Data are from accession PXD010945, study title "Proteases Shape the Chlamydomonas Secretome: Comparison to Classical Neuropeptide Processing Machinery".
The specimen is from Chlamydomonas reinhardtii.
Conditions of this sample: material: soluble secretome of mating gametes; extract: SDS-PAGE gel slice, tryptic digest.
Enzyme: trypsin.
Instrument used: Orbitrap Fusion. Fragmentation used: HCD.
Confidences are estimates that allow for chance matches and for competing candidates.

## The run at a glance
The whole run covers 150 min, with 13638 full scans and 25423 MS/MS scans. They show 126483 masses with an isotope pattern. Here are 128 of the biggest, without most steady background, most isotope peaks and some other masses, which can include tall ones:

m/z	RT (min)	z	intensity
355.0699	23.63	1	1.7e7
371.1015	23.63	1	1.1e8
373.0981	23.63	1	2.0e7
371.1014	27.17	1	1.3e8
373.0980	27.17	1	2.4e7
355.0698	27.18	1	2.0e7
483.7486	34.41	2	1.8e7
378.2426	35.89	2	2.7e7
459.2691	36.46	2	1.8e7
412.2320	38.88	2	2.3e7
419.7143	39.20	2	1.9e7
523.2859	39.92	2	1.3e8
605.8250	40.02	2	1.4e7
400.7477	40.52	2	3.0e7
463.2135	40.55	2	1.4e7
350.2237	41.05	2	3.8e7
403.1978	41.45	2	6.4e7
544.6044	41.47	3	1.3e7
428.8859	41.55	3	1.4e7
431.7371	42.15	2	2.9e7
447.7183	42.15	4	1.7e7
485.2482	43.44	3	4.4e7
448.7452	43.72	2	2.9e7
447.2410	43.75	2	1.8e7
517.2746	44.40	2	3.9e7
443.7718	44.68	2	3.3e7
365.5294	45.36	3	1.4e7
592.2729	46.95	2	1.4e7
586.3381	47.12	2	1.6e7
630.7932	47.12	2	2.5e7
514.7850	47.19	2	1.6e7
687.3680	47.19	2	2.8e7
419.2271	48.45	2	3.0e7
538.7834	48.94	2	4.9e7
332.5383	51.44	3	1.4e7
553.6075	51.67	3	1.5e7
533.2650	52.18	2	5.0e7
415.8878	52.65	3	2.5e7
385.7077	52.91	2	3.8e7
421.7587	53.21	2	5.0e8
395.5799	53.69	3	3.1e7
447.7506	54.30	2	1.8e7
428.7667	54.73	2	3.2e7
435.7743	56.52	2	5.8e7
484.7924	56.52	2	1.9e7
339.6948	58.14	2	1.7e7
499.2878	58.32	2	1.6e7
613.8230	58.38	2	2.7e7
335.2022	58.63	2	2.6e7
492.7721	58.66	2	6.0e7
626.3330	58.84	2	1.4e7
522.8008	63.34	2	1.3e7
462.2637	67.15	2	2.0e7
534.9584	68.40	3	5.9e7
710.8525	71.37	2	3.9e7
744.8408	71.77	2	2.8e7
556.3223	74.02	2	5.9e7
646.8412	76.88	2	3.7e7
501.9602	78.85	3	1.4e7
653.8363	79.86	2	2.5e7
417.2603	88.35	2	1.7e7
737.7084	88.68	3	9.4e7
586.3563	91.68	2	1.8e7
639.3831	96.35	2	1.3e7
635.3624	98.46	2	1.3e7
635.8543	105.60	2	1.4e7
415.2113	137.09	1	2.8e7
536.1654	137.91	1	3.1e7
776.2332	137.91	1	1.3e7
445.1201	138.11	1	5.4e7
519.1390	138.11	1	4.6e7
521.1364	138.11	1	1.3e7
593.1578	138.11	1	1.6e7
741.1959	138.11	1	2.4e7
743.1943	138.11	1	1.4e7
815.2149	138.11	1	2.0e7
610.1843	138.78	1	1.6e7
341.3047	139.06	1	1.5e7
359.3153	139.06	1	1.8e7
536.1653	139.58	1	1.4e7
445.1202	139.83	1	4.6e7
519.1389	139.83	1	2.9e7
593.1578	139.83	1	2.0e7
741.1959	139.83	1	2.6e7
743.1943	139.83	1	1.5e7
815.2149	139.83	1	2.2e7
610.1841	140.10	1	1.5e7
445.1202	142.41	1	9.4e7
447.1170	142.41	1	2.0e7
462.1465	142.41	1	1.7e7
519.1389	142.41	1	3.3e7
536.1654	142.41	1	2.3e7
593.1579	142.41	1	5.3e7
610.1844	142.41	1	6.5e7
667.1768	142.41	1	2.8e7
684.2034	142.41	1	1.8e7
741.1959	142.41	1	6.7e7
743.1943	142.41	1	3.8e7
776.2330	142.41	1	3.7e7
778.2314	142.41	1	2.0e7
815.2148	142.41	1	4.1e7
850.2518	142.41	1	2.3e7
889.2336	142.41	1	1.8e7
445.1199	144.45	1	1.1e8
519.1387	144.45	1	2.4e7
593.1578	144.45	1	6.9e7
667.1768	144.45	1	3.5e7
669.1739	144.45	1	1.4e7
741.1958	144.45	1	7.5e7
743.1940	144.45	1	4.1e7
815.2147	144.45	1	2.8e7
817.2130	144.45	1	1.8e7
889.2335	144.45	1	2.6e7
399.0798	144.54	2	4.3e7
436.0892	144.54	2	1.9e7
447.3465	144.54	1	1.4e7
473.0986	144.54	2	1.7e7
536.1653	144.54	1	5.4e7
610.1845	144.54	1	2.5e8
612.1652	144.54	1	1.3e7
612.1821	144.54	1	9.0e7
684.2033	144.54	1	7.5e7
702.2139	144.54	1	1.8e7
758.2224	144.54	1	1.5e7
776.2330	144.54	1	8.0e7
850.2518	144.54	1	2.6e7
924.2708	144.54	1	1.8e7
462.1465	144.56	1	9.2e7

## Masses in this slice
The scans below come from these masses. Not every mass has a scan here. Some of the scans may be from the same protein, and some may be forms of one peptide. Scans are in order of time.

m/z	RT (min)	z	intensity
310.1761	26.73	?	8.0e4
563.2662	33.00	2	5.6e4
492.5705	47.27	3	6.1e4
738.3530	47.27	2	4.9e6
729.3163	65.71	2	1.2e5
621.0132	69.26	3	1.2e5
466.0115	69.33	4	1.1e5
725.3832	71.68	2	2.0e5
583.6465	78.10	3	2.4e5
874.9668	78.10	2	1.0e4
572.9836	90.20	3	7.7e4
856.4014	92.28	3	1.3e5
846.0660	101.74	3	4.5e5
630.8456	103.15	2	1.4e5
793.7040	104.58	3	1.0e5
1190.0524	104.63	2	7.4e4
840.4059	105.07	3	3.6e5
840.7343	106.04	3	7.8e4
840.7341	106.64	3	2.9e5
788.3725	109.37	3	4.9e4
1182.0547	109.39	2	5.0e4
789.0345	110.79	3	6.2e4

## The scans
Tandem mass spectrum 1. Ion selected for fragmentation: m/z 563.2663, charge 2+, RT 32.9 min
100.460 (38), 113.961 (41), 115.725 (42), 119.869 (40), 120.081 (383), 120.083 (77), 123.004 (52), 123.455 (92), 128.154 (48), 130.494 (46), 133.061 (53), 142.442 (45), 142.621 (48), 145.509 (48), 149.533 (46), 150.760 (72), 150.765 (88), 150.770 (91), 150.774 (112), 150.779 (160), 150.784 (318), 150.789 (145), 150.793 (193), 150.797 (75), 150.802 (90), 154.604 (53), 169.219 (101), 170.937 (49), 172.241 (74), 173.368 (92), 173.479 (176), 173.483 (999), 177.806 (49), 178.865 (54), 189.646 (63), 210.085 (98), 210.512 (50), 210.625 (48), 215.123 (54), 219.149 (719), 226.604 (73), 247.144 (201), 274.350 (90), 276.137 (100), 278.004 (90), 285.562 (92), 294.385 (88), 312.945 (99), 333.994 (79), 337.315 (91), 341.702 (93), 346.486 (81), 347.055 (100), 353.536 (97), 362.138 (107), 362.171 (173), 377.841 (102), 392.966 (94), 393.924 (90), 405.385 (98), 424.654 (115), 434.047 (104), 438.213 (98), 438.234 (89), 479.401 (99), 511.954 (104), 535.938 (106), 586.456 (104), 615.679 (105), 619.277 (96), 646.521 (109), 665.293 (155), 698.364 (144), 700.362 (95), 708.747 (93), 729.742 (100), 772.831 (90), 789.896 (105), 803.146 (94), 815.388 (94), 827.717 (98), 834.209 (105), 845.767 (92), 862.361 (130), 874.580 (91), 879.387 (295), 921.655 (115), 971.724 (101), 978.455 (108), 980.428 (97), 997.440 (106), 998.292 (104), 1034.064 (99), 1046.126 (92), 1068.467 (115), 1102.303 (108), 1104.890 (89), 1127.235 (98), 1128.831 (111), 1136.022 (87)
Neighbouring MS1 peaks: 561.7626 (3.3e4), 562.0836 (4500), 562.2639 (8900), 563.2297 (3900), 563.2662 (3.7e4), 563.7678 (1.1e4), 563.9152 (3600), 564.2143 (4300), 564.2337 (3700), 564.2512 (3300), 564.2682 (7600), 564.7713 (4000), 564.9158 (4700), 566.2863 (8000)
Shortlist: {"FVDVM(ox)KEQN": "favoured"}
From: Fructose-bisphosphate aldolase 1, chloroplastic (ALDCHL, Q42690), if the peptide is right
Peak annotations:
- y1, 133.06
- y5, 665.29
- y7, 879.39
- y8, 978.46
- b2, 247.14
- b3, 362.17
- y6-64, 700.36
- y7-64, 815.39
- y7-17, 862.36
- a2, 219.15
- immonium F, 120.08

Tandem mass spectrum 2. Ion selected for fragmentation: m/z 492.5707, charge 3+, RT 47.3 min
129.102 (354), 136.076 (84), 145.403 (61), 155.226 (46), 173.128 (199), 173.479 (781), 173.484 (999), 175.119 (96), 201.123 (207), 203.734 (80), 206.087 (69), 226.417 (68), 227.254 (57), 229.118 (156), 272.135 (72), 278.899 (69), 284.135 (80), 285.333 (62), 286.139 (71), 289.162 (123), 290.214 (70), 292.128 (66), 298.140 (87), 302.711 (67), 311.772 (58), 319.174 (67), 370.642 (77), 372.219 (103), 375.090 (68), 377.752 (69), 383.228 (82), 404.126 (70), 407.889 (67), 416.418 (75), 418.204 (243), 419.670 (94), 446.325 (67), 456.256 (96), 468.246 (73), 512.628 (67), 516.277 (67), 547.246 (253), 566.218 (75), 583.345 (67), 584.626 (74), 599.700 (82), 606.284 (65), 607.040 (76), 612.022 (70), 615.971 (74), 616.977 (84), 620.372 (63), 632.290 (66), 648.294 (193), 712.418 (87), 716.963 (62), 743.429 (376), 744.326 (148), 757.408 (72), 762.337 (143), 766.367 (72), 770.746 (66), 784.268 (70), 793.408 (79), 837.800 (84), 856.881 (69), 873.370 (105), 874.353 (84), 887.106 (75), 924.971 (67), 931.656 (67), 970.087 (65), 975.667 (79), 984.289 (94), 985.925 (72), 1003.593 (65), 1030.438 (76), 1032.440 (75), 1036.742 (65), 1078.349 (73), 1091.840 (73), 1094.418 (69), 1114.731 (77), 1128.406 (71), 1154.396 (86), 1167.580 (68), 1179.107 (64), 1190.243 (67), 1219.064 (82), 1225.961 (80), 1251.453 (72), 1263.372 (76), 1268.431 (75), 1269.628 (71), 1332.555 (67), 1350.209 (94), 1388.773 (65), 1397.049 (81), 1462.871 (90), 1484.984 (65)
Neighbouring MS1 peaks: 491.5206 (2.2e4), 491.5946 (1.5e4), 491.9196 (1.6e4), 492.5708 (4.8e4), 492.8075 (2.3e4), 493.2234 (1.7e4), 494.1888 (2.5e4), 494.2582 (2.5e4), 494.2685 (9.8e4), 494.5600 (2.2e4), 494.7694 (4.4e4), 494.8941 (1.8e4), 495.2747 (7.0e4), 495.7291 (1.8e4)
Shortlist: {"LDSIGVENTEENR": "secure"}
From: Fructose-bisphosphate aldolase 1, chloroplastic (ALDCHL, Q42690)
Peak annotations:
- y1, 175.12
- y2, 289.16
- y3, 418.20
- y4, 547.25
- y5, 648.29
- y6, 762.34
- b2, 229.12
- y2-17, 272.14
- y6-18, 744.33
- y7-18, 873.37
- y7-17, 874.35
- y9-17, 1030.44
- b3-18, 298.14
- b5-18, 468.25
- a2, 201.12

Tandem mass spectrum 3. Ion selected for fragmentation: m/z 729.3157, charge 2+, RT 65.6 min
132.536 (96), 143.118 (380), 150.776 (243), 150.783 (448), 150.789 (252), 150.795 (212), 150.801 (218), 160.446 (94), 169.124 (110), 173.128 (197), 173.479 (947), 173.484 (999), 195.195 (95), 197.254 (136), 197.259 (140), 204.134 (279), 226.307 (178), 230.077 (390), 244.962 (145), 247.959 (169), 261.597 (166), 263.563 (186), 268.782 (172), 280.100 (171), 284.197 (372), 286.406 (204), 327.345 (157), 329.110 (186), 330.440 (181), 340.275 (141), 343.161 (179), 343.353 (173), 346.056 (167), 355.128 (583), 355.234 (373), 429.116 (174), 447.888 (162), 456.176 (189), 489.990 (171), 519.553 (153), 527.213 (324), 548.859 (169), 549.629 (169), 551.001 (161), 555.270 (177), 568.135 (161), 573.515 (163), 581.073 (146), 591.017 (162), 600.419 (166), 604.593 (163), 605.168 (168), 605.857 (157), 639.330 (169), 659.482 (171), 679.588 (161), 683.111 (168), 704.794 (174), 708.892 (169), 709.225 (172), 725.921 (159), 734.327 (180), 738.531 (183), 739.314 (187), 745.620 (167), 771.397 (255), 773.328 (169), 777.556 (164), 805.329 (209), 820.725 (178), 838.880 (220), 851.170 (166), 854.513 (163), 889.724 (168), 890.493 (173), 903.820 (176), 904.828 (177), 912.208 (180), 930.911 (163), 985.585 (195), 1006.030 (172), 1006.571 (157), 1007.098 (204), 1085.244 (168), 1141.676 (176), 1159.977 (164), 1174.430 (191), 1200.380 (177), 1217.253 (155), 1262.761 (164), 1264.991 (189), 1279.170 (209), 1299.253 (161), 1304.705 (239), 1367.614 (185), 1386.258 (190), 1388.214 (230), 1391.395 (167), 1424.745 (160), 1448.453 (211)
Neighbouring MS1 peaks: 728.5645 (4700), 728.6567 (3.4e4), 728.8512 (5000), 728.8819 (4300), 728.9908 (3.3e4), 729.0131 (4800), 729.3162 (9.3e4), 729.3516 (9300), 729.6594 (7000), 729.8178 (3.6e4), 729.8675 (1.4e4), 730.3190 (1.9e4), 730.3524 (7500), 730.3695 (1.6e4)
Shortlist: {"GILAMDESNATC(triox)GK": "outside chance"}
From: Fructose-bisphosphate aldolase 1, chloroplastic (ALDCHL, Q42690), if the peptide is right
Peak annotations:
- y2, 204.13
- y3, 355.13
- y4, 456.18
- y5, 527.21
- y11, 1174.43
- b3, 284.20
- b4, 355.23
- a2, 143.12

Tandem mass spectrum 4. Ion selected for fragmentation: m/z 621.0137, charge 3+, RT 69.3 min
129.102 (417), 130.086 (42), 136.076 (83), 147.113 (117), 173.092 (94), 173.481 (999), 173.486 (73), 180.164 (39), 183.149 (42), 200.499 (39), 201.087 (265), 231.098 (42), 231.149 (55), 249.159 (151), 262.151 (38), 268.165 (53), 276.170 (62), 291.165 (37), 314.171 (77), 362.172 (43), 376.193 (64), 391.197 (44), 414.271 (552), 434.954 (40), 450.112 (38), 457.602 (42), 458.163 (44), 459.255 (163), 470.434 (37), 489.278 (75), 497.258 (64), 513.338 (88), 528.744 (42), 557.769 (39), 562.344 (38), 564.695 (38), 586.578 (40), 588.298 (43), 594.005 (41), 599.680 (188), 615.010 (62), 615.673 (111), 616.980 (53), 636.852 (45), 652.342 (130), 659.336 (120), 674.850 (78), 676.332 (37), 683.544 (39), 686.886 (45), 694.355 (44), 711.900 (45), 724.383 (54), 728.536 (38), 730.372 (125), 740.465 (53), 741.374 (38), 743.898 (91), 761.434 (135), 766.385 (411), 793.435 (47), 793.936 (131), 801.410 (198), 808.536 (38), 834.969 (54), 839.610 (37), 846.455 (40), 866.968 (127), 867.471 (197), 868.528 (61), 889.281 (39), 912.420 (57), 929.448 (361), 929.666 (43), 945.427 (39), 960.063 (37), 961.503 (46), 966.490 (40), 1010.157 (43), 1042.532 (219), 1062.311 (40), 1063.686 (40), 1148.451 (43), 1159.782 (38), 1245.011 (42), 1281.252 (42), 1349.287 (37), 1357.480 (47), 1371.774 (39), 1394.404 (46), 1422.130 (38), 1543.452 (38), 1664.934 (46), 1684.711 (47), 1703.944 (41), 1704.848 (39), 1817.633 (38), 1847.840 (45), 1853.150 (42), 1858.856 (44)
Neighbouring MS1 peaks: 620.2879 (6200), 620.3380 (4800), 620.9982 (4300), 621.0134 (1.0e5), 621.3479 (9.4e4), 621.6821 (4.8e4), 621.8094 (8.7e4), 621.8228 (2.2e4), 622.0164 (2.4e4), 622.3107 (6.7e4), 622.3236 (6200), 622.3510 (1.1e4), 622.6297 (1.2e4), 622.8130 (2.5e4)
Shortlist: {"KFVDVM(ox)KEQNIVPGIK": "secure"}
From: Fructose-bisphosphate aldolase 1, chloroplastic (ALDCHL, Q42690)
Peak annotations:
- y1, 147.11
- y4, 414.27
- y5, 513.34
- y7, 740.47
- y8, 868.53
- y11^2, 636.85
- y12, 1371.77
- y13^2, 743.90
- y14^2, 793.44
- y15^2, 866.97
- b2, 276.17
- b8^2, 497.26
- b11^2, 674.85
- b12^2, 724.38
- y1-18, 129.10
- y1-17, 130.09
- y13-64^2, 711.90
- y14-64^2, 761.43
- y15-64^2, 834.97
- b7-18, 846.46
- parent-64^3, 599.68
- parent-18^3, 615.01
- int(PGI), 268.17
- int(FVD), 362.17
- y15^2 isotope, 867.47
Further peaks fit a co-eluting peptide: AELYNYINSR (2+, m/z 621.81): b2 201.09, y2 262.15, b3 314.17, y3 376.19, y4 489.28, y5 652.34, y6 766.39, y7 929.45, y8 1042.53

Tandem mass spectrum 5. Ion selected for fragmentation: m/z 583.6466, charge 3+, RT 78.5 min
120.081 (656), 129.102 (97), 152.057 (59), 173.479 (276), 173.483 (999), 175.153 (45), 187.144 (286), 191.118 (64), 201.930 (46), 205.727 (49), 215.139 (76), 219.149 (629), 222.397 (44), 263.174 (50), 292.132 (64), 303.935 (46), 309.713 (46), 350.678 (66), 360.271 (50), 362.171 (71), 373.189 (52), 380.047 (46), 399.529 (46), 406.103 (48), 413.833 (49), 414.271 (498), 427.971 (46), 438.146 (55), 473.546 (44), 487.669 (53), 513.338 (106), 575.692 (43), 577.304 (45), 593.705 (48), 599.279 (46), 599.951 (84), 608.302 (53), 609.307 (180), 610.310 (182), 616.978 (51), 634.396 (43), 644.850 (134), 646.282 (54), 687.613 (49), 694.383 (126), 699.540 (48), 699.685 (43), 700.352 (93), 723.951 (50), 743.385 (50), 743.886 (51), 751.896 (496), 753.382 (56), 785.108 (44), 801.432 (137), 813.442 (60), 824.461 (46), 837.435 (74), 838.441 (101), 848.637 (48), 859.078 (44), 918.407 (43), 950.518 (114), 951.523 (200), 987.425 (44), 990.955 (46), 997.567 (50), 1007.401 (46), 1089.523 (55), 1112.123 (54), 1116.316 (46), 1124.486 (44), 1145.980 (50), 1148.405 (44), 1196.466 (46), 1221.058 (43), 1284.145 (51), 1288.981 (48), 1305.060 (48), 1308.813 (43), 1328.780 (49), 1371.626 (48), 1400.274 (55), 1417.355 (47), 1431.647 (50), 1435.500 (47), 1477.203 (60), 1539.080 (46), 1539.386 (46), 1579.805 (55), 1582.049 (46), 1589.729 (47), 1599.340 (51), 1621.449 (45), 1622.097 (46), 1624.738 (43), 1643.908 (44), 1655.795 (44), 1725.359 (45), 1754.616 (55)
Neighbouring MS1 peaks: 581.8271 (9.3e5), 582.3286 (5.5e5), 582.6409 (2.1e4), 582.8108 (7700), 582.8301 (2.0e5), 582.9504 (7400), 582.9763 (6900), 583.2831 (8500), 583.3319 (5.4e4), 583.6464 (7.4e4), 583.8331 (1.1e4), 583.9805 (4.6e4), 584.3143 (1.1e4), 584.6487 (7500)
Shortlist: {"FVDVM(diox)KEQNIVPGIK": "probable"}
From: Fructose-bisphosphate aldolase 1, chloroplastic (ALDCHL, Q42690)
Peak annotations:
- y4, 414.27
- y5, 513.34
- y9, 997.57
- y11^2, 644.85
- y12^2, 694.38
- y13^2, 751.90
- y14^2, 801.43
- b3, 362.17
- y1-18, 129.10
- y13-17^2, 743.39
- a2, 219.15
- immonium F, 120.08
- y13-17^2 isotope, 743.89

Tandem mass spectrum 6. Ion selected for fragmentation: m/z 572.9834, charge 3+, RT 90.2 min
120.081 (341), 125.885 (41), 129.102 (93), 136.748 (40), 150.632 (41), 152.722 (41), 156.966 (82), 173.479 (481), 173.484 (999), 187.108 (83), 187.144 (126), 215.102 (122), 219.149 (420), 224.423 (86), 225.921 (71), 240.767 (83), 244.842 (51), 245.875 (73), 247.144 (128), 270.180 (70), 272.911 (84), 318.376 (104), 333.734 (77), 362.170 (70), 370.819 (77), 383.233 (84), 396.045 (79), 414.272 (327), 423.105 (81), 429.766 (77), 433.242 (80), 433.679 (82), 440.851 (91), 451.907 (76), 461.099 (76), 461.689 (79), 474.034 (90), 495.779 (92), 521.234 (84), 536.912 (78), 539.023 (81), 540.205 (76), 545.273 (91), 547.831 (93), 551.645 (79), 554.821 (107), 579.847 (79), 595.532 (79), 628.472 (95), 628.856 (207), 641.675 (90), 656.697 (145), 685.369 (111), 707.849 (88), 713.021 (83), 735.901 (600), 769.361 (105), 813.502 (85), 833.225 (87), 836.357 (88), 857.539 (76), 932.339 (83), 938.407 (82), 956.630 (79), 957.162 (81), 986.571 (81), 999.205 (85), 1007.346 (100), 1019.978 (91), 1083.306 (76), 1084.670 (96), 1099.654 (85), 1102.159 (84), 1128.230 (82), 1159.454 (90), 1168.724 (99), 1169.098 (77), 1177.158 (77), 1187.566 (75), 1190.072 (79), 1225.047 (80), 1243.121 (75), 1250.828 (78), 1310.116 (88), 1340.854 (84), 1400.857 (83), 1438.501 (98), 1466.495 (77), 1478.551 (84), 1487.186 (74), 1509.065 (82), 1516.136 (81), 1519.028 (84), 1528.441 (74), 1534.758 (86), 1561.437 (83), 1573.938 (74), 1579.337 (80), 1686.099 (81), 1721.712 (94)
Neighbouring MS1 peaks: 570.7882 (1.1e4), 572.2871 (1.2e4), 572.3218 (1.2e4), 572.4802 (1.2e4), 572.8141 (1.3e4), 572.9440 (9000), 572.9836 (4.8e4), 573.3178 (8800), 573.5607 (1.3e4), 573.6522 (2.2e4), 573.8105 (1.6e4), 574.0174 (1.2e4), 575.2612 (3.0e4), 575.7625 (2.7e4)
Relative to scan 5, the neutral mass is about 31.99 Da lighter. Recurring here: scan 5's b3 and y4. Shifted by that mass, divided by the ion's charge: scan 5's y11^2 to 628.86, y13^2 to 735.90.
Shortlist: {"FVDVMKEQNIVPGIK": "probable"}
From: Fructose-bisphosphate aldolase 1, chloroplastic (ALDCHL, Q42690)
Peak annotations:
- y4, 414.27
- y11^2, 628.86
- y13^2, 735.90
- b2, 247.14
- b3, 362.17
- y1-18, 129.10
- y10-17^2, 554.82
- b10-17, 1187.57
- a2, 219.15
- immonium F, 120.08

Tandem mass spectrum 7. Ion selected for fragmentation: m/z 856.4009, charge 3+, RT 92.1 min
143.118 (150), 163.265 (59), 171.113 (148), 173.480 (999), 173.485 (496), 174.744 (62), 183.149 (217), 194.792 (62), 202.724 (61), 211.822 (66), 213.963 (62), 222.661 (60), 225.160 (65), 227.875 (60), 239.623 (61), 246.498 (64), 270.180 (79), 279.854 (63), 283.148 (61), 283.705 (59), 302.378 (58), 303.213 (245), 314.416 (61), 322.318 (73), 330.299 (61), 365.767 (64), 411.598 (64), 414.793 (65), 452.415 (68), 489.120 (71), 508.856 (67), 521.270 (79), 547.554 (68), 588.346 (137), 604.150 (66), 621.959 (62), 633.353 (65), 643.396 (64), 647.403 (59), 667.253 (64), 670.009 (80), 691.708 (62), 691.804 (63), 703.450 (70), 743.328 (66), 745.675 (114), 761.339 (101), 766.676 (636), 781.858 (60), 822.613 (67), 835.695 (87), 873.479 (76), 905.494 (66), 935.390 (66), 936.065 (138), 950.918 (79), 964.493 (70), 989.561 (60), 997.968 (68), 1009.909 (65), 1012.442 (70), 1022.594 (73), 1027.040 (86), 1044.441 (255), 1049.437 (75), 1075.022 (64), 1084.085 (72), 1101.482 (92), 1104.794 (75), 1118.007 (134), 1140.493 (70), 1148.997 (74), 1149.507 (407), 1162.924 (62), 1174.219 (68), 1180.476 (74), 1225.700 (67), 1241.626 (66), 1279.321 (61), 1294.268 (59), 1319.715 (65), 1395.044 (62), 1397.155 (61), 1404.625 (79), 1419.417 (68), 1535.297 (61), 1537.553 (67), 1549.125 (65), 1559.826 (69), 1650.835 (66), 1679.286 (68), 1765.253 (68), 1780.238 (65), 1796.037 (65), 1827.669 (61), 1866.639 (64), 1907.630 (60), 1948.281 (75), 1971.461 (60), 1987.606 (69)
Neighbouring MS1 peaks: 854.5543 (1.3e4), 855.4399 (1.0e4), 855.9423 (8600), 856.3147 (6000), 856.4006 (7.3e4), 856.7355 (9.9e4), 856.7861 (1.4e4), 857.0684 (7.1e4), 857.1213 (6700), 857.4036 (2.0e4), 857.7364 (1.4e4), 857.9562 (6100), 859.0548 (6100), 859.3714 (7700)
Shortlist: {"GLVPLSNTNGESW(diox)C(cam)M(ox)GLDGLDKR": "uncertain"}
From: Fructose-bisphosphate aldolase 1, chloroplastic (ALDCHL, Q42690), if the peptide is right
Peak annotations:
- y2, 303.21
- y5, 588.35
- y8, 873.48
- y12^2, 743.33
- y18^2, 1044.44
- y20^2, 1149.51
- y20^3, 766.68
- b2, 171.11
- b3, 270.18
- y16-17^2, 935.39
- y18-64^2, 1012.44
- a2, 143.12

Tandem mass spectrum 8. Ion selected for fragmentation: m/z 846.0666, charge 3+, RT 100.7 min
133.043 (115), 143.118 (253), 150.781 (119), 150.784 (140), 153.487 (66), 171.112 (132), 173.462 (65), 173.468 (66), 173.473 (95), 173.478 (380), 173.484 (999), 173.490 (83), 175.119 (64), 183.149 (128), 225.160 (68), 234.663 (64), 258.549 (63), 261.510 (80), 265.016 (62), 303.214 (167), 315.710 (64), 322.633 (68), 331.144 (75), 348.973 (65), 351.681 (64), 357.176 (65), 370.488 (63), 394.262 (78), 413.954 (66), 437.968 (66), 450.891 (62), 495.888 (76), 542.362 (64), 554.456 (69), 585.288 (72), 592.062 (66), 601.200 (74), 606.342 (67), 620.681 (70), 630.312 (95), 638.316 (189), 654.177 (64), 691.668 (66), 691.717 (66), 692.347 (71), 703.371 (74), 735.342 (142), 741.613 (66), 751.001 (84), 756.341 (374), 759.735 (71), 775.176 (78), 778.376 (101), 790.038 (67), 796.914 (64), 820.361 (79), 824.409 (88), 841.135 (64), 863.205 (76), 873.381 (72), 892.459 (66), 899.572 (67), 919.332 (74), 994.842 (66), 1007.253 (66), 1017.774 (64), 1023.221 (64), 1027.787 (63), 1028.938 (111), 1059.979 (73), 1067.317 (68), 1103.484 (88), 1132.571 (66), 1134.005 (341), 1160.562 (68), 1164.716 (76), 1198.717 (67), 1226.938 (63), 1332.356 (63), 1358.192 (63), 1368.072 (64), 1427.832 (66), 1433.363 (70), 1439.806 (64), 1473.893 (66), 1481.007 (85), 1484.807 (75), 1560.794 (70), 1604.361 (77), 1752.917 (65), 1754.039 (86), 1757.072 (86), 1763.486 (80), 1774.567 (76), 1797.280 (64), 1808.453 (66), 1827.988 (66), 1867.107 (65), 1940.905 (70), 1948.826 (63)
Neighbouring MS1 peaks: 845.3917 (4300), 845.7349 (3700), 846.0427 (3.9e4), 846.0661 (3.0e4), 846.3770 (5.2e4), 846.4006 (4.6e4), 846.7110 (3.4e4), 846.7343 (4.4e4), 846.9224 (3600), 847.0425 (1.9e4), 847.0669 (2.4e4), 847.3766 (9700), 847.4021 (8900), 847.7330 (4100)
Shortlist: {"GLVPLSNTN(deam)GESWC(cam)M(ox)GLDGLDKR": "favoured", "GLVPLSN(deam)TNGESWC(cam)M(ox)GLDGLDKR": "outside chance"}
Too few site-determining ions to place the modification firmly.
From: Fructose-bisphosphate aldolase 1, chloroplastic (ALDCHL, Q42690)
Peak annotations, taking the likeliest candidate:
- y1, 175.12
- y2, 303.21
- y6, 703.37
- y14^2, 820.36
- y18^2, 1028.94
- y20^2, 1134.01
- y20^3, 756.34
- b2, 171.11
- b18, 1948.83
- a2, 143.12
- immonium C(cam), 133.04

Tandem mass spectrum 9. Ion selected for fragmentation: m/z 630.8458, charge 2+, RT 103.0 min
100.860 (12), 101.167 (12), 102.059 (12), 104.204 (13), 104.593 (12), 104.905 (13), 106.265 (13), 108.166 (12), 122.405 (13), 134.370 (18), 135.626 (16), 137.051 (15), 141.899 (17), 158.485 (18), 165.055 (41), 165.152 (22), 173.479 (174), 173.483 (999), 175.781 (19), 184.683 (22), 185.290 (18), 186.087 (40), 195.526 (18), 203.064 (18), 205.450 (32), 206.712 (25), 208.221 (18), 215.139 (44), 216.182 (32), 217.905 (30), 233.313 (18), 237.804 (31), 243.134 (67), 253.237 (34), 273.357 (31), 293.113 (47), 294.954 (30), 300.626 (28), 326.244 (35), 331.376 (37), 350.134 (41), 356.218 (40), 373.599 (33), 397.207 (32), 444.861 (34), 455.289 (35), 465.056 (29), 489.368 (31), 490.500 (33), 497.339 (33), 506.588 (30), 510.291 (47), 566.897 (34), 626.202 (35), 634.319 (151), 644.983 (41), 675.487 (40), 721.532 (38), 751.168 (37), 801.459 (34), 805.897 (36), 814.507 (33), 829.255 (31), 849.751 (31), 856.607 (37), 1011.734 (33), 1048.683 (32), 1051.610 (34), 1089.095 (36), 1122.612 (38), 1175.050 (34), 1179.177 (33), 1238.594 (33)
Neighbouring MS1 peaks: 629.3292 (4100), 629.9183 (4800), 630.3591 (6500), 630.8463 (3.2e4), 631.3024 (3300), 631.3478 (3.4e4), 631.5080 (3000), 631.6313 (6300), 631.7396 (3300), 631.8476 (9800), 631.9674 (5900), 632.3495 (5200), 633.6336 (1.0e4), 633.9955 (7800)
Shortlist: {"ELLVTAPGLGQY": "favoured"}
From: Fructose-bisphosphate aldolase 1, chloroplastic (ALDCHL, Q42690), if the peptide is right
Peak annotations:
- y6, 634.32
- b2, 243.13
- b3, 356.22
- b4, 455.29
- y2-17, 293.11
- y3-17, 350.13
- a2, 215.14

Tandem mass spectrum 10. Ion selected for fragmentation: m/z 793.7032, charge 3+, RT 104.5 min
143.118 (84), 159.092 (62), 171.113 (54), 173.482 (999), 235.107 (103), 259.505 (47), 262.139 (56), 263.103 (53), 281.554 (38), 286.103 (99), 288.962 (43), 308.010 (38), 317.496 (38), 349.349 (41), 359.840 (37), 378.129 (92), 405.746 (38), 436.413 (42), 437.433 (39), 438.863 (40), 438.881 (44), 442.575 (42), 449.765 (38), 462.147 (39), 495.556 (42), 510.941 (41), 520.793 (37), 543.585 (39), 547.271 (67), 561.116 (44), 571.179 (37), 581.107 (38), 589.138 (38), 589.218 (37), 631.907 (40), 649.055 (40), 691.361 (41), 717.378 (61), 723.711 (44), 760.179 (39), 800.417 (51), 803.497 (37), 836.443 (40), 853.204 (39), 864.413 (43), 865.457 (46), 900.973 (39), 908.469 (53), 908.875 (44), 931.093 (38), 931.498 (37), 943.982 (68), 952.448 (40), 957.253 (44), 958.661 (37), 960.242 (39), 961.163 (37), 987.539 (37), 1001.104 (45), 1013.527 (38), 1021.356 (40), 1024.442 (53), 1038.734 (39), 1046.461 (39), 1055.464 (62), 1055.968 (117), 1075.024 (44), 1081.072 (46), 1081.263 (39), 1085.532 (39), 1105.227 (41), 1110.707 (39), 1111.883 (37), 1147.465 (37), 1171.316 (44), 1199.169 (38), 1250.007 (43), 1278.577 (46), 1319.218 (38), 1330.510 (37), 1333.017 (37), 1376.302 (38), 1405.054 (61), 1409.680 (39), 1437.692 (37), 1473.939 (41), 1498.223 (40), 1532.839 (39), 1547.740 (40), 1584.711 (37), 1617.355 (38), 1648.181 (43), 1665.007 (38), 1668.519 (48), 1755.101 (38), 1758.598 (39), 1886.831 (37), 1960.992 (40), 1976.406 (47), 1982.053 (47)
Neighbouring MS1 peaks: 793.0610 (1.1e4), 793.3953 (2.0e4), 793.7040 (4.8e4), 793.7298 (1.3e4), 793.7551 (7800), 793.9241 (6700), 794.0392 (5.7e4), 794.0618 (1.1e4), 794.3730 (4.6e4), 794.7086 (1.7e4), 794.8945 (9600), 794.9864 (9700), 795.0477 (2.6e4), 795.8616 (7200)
Shortlist: {"GLVPLSNTNGESWC(cam)M(ox)GLDGLDK": "probable"}
From: Fructose-bisphosphate aldolase 1, chloroplastic (ALDCHL, Q42690)
Peak annotations:
- y2, 262.14
- y5, 547.27
- y7, 717.38
- y8, 864.41
- y9, 1024.44
- y19^2, 1055.46
- b2, 171.11
- y8-64, 800.42
- y19-18^2, 1046.46
- a2, 143.12
- immonium W, 159.09
- y19^2 isotope, 1055.97

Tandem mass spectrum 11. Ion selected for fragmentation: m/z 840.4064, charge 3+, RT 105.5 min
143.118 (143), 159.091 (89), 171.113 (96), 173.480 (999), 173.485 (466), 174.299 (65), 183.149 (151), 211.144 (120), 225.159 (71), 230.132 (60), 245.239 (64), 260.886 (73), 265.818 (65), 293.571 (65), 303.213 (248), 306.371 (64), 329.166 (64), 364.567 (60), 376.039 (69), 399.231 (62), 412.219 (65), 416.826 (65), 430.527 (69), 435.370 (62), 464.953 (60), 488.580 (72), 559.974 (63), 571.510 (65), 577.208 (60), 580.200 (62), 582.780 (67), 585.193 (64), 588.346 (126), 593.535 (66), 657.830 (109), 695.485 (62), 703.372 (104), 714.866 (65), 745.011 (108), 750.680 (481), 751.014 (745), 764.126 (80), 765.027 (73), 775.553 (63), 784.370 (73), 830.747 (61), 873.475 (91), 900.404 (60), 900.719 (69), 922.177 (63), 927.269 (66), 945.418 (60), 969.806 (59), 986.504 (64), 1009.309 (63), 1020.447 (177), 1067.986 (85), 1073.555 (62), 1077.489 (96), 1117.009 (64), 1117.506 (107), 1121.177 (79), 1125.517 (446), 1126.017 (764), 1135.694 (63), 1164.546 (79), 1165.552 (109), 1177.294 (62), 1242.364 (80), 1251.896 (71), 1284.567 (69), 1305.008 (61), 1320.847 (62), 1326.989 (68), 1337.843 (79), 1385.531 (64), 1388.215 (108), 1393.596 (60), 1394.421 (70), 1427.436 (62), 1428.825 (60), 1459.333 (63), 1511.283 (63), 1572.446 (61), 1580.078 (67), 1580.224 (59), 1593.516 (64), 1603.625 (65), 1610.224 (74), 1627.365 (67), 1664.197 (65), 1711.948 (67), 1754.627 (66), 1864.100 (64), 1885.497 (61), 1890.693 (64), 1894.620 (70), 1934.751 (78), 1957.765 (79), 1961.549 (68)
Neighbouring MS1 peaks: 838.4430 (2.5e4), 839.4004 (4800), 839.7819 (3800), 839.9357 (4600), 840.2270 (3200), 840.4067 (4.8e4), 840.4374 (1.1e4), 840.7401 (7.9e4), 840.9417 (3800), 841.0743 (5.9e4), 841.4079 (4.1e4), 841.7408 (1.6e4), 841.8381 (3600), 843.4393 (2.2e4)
Relative to scan 10, this peptide measures about 140.11 Da heavier. Shared peaks include that scan's b2. Moved by the same mass, divided by the ion's charge: scan 10's y9 to 1164.55 (y10 here), y19^2 to 1125.52 (y20^2 here).
Shortlist: {"GLVPLSNTNGESWC(cam)MGLDGLDKR": "probable"}
From: Fructose-bisphosphate aldolase 1, chloroplastic (ALDCHL, Q42690)
Peak annotations:
- y2, 303.21
- y5, 588.35
- y6, 703.37
- y8, 873.48
- y10, 1164.55
- y10^2, 582.78
- y18^2, 1020.45
- y20^2, 1125.52
- y20^3, 750.68
- b2, 171.11
- y9-18, 986.50
- y19-18^2, 1067.99
- y20-17^2, 1117.01
- a2, 143.12
- immonium W, 159.09
- y20^3 isotope, 751.01
- y20-17^2 isotope, 1117.51
- y20^2 isotope, 1126.02
- y10 isotope, 1165.55

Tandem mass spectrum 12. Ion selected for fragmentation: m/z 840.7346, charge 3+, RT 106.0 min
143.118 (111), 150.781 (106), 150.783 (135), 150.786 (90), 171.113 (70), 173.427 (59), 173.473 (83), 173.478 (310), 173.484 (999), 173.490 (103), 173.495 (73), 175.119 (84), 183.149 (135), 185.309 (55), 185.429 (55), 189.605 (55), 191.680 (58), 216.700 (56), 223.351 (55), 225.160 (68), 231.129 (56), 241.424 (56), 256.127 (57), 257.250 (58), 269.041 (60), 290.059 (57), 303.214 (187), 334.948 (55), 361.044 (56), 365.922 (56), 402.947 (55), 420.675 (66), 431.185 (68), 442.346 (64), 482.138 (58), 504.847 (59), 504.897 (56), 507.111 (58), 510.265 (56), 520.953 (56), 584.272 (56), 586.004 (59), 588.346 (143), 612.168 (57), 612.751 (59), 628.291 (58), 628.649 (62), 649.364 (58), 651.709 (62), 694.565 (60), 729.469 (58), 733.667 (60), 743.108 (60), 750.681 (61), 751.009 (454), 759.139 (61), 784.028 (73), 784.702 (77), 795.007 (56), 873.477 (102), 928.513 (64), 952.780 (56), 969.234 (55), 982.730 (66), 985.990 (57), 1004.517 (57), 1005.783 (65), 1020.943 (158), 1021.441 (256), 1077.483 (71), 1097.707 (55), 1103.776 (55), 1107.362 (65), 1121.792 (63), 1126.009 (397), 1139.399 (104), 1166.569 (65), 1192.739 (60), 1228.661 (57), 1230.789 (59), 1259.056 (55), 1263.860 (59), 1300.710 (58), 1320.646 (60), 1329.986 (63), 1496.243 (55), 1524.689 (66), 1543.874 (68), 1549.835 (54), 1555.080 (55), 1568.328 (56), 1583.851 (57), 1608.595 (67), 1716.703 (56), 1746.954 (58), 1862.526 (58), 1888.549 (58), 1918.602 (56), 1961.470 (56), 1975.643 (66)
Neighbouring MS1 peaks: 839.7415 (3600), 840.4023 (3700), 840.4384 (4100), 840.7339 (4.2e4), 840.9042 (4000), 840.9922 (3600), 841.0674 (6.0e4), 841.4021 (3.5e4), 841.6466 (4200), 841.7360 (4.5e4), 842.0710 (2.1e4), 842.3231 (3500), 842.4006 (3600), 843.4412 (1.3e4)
Compared with scan 11, this peptide measures about 0.98 Da heavier. Shared peaks include that scan's b2, y2, y5 and y8. Shifted by that mass, divided by the ion's charge: scan 11's y18^2 to 1020.94, y20^2 to 1126.01, y20^3 to 751.01.
Shortlist: {"GLVPLSNTN(deam)GESWC(cam)MGLDGLDKR": "favoured", "GLVPLSN(deam)TNGESWC(cam)MGLDGLDKR": "outside chance"}
Too few site-determining ions to place the modification firmly.
From: Fructose-bisphosphate aldolase 1, chloroplastic (ALDCHL, Q42690)
Peak annotations, taking the likeliest candidate:
- y1, 175.12
- y2, 303.21
- y5, 588.35
- y8, 873.48
- y9, 1004.52
- y18^2, 1020.94
- y19^2, 1077.48
- y20^2, 1126.01
- y20^3, 751.01
- y21^3, 784.03
- b2, 171.11
- a2, 143.12
- y18^2 isotope, 1021.44

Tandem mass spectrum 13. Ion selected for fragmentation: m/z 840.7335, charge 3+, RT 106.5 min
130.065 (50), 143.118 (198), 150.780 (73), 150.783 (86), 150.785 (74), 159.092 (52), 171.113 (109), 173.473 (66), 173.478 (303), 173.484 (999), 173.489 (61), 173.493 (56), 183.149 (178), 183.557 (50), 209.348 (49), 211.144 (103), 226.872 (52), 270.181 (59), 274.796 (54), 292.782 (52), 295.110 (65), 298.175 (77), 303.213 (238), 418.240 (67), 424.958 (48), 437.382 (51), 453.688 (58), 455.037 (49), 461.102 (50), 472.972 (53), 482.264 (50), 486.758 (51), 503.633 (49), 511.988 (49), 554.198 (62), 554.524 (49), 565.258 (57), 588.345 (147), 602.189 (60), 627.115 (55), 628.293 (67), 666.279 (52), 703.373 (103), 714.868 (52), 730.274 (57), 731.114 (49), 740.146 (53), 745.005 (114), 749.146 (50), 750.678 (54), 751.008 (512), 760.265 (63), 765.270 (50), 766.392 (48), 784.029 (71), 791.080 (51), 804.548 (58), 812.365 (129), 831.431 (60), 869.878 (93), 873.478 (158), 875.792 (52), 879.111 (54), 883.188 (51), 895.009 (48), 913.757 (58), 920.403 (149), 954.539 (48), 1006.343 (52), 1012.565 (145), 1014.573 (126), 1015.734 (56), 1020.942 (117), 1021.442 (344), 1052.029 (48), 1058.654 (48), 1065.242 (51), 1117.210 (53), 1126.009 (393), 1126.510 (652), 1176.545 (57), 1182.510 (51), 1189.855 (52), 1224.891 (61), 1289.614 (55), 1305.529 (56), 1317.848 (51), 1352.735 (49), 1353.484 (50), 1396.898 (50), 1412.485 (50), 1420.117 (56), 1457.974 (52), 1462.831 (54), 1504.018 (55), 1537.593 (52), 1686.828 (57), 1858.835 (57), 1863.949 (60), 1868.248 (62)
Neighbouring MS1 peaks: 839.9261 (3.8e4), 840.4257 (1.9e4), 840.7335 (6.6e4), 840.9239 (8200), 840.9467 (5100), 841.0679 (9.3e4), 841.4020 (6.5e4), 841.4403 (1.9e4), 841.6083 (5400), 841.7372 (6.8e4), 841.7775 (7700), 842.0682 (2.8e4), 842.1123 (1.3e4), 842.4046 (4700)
Relative to scan 11, the neutral mass is about 0.98 Da heavier. Shared peaks include that scan's b2, y2, y5, y6 and y8. Shifted by that mass, divided by the ion's charge: scan 11's y18^2 to 1020.94, y20^2 to 1126.01, y20^3 to 751.01.
Shortlist: {"GLVPLSNTN(deam)GESWC(cam)MGLDGLDKR": "secure"}
From: Fructose-bisphosphate aldolase 1, chloroplastic (ALDCHL, Q42690)
Peak annotations:
- y2, 303.21
- y3, 418.24
- y5, 588.35
- y6, 703.37
- y8, 873.48
- y14^2, 812.37
- y15^2, 869.88
- y16^2, 920.40
- y18^2, 1020.94
- y20^2, 1126.01
- y20^3, 751.01
- y21^3, 784.03
- b2, 171.11
- b3, 270.18
- a2, 143.12
- int(PLS), 298.18
- int(PLSNTN(deam)), 628.29
- immonium W, 159.09
- y20^2 isotope, 1126.51

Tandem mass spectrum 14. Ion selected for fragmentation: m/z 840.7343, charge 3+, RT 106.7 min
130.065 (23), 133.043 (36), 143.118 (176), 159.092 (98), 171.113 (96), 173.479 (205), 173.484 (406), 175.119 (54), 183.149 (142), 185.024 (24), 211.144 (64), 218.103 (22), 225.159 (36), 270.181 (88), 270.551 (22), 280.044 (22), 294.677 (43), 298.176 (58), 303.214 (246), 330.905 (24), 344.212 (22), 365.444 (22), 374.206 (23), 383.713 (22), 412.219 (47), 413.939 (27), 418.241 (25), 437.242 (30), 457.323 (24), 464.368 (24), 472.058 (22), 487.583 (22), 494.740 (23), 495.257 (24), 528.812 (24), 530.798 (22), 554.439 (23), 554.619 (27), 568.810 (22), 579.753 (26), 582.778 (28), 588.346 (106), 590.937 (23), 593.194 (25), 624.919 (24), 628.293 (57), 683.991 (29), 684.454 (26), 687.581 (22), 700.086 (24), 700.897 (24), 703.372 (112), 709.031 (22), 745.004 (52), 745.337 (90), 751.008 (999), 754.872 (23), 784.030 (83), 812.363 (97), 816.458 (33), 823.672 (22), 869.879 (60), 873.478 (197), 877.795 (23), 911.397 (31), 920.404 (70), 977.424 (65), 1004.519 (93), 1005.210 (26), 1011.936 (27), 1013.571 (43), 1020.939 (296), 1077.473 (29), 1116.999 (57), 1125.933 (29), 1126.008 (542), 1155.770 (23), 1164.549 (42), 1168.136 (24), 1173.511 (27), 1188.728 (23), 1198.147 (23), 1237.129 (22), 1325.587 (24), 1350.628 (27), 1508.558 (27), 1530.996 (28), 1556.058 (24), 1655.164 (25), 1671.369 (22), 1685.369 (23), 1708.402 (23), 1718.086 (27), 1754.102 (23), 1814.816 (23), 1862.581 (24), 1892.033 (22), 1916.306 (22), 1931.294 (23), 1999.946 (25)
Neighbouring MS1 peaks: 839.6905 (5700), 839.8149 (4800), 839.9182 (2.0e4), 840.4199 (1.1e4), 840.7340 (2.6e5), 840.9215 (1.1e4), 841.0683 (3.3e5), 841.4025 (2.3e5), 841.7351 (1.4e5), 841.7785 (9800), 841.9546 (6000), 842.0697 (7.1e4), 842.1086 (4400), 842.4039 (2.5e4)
Same precursor as scan 13 and at about the same time. Recurring here: scan 13's y8, y14^2, y15^2, y16^2, y18^2, y20^2, y20^3 and y21^3.
Shortlist: {"GLVPLSNTN(deam)GESWC(cam)MGLDGLDKR": "secure"}
From: Fructose-bisphosphate aldolase 1, chloroplastic (ALDCHL, Q42690)
Peak annotations:
- y1, 175.12
- y2, 303.21
- y3, 418.24
- y5, 588.35
- y5^2, 294.68
- y6, 703.37
- y7, 816.46
- y8, 873.48
- y8^2, 437.24
- y9, 1004.52
- y10, 1164.55
- y10^2, 582.78
- y11, 1350.63
- y14^2, 812.36
- y15^2, 869.88
- y16^2, 920.40
- y17^2, 977.42
- y18^2, 1020.94
- y19^2, 1077.47
- y20^2, 1126.01
- y20^3, 751.01
- y21^3, 784.03
- b2, 171.11
- b3, 270.18
- y16-18^2, 911.40
- y18-18^2, 1011.94
- y20-18^2, 1117.00
- a2, 143.12
- int(PL-28), 183.15
- int(PL), 211.14
- int(PLS), 298.18
- int(PLSN), 412.22
- int(PLSNTN(deam)), 628.29
- immonium C(cam), 133.04
- immonium W, 159.09

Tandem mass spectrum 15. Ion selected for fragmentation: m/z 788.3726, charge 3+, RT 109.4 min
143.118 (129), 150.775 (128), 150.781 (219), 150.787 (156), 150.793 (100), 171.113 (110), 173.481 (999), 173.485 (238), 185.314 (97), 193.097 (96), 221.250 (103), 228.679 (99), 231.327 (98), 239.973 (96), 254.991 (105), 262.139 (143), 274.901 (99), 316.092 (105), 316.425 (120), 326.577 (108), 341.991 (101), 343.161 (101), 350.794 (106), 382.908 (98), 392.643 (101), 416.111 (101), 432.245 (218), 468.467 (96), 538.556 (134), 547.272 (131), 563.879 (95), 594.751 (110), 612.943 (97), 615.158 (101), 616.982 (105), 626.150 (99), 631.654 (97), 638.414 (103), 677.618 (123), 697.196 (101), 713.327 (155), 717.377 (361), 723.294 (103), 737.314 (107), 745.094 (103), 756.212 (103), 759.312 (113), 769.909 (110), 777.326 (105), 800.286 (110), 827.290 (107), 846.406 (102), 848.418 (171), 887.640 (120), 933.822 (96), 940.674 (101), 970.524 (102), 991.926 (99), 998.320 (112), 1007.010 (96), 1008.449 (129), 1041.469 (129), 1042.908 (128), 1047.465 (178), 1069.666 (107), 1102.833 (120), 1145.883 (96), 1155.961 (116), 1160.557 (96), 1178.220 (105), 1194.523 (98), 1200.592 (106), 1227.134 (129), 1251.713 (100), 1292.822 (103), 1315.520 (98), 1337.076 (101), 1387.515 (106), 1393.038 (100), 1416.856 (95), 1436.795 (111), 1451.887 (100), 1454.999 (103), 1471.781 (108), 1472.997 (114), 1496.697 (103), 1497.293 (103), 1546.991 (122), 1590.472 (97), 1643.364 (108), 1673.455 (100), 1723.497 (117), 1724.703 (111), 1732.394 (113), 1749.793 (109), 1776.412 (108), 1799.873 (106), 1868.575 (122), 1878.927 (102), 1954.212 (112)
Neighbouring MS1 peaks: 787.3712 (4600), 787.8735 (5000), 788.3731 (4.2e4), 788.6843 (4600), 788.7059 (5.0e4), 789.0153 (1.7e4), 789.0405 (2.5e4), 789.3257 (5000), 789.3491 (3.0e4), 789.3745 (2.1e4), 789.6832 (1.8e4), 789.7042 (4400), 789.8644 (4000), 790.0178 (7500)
Compared with scan 10, the neutral mass is about 15.99 Da lighter. The peaks in common include scan 10's b2, y2, y5 and y7. Shifted by that mass, divided by the ion's charge: that scan's y8 to 848.42, y9 to 1008.45, y19^2 to 1047.47.
Shortlist: {"GLVPLSNTNGESWC(cam)MGLDGLDK": "probable"}
From: Fructose-bisphosphate aldolase 1, chloroplastic (ALDCHL, Q42690)
Peak annotations:
- y2, 262.14
- y4, 432.25
- y5, 547.27
- y7, 717.38
- y8, 848.42
- y9, 1008.45
- y10, 1194.52
- y19^2, 1047.47
- b2, 171.11
- a2, 143.12

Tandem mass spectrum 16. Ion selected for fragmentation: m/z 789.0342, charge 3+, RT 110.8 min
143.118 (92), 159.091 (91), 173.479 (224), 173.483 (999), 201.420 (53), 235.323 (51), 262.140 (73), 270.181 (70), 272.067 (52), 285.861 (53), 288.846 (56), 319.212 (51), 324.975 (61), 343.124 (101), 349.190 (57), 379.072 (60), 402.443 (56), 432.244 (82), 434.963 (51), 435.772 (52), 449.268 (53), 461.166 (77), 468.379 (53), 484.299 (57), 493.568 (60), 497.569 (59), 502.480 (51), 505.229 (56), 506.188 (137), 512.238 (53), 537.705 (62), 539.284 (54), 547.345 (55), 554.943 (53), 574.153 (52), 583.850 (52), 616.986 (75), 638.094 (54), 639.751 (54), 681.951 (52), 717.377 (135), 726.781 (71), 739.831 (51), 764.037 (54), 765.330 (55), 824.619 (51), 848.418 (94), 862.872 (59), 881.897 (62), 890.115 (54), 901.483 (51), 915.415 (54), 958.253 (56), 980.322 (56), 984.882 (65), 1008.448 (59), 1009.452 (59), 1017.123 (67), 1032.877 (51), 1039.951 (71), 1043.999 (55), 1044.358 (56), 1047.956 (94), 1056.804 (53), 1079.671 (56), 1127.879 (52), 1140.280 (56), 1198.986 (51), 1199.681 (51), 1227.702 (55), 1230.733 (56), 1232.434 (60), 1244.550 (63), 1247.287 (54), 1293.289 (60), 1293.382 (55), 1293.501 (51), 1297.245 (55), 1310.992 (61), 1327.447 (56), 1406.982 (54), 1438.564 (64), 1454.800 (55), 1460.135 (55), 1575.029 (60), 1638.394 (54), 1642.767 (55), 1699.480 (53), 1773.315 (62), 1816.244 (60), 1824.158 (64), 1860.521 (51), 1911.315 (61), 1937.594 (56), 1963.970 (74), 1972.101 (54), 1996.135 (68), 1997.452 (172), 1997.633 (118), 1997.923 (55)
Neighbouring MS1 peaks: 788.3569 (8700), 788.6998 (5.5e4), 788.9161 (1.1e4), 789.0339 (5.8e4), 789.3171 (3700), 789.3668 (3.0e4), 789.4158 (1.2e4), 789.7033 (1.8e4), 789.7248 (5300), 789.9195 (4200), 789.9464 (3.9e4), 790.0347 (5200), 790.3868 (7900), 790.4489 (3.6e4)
Shortlist: {"GLVPLSNTN(deam)GESWC(cam)MGLDGLDK with an M+1 precursor": "favoured", "GLVPLSN(deam)TNGESWC(cam)MGLDGLDK with an M+1 precursor": "outside chance"}
From: Fructose-bisphosphate aldolase 1, chloroplastic (ALDCHL, Q42690)
Peak annotations, taking the likeliest candidate:
- y2, 262.14
- y4, 432.24
- y7, 717.38
- y8, 848.42
- y9, 1008.45
- y19^2, 1047.96
- b3, 270.18
- a2, 143.12
- immonium W, 159.09
- y9 isotope, 1009.45

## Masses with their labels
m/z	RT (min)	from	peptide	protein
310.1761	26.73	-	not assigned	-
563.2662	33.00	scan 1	FVDVM(ox)KEQN (uncertain)	ALDCHL, if the peptide is right
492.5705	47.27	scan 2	LDSIGVENTEENR	ALDCHL
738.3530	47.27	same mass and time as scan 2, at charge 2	LDSIGVENTEENR	ALDCHL
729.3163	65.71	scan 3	GILAMDESNATC(triox)GK (only a guess)	ALDCHL, if the peptide is right
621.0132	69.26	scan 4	KFVDVM(ox)KEQNIVPGIK	ALDCHL
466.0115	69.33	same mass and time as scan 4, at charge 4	KFVDVM(ox)KEQNIVPGIK	ALDCHL
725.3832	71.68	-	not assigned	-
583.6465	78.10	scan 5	FVDVM(diox)KEQNIVPGIK	ALDCHL
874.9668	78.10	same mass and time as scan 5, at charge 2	FVDVM(diox)KEQNIVPGIK	ALDCHL
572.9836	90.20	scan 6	FVDVMKEQNIVPGIK	ALDCHL
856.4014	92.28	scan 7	GLVPLSNTNGESW(diox)C(cam)M(ox)GLDGLDKR (only a guess)	ALDCHL, if the peptide is right
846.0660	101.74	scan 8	GLVPLSNTN(deam)GESWC(cam)M(ox)GLDGLDKR (site uncertain)	ALDCHL
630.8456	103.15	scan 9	ELLVTAPGLGQY (uncertain)	ALDCHL, if the peptide is right
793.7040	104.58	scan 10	GLVPLSNTNGESWC(cam)M(ox)GLDGLDK	ALDCHL
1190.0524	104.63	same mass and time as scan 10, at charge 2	GLVPLSNTNGESWC(cam)M(ox)GLDGLDK	ALDCHL
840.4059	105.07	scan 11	GLVPLSNTNGESWC(cam)MGLDGLDKR	ALDCHL
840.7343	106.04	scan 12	GLVPLSNTN(deam)GESWC(cam)MGLDGLDKR (site uncertain)	ALDCHL
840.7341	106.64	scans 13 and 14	GLVPLSNTN(deam)GESWC(cam)MGLDGLDKR	ALDCHL
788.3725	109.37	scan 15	GLVPLSNTNGESWC(cam)MGLDGLDK	ALDCHL
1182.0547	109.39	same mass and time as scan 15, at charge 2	GLVPLSNTNGESWC(cam)MGLDGLDK	ALDCHL
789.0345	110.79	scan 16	GLVPLSNTN(deam)GESWC(cam)MGLDGLDK with an M+1 precursor (uncertain)	ALDCHL

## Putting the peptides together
- Scans 2, 4, 5, 6, 8, 10, 11, 12, 13, 14, 15 and 16: 5 peptides of Fructose-bisphosphate aldolase 1, chloroplastic (ALDCHL, Q42690). These scans cover residues 62-74, 110-125 and 129-151 of its 377 residues. Scans 1, 3, 7 and 9 may belong here too.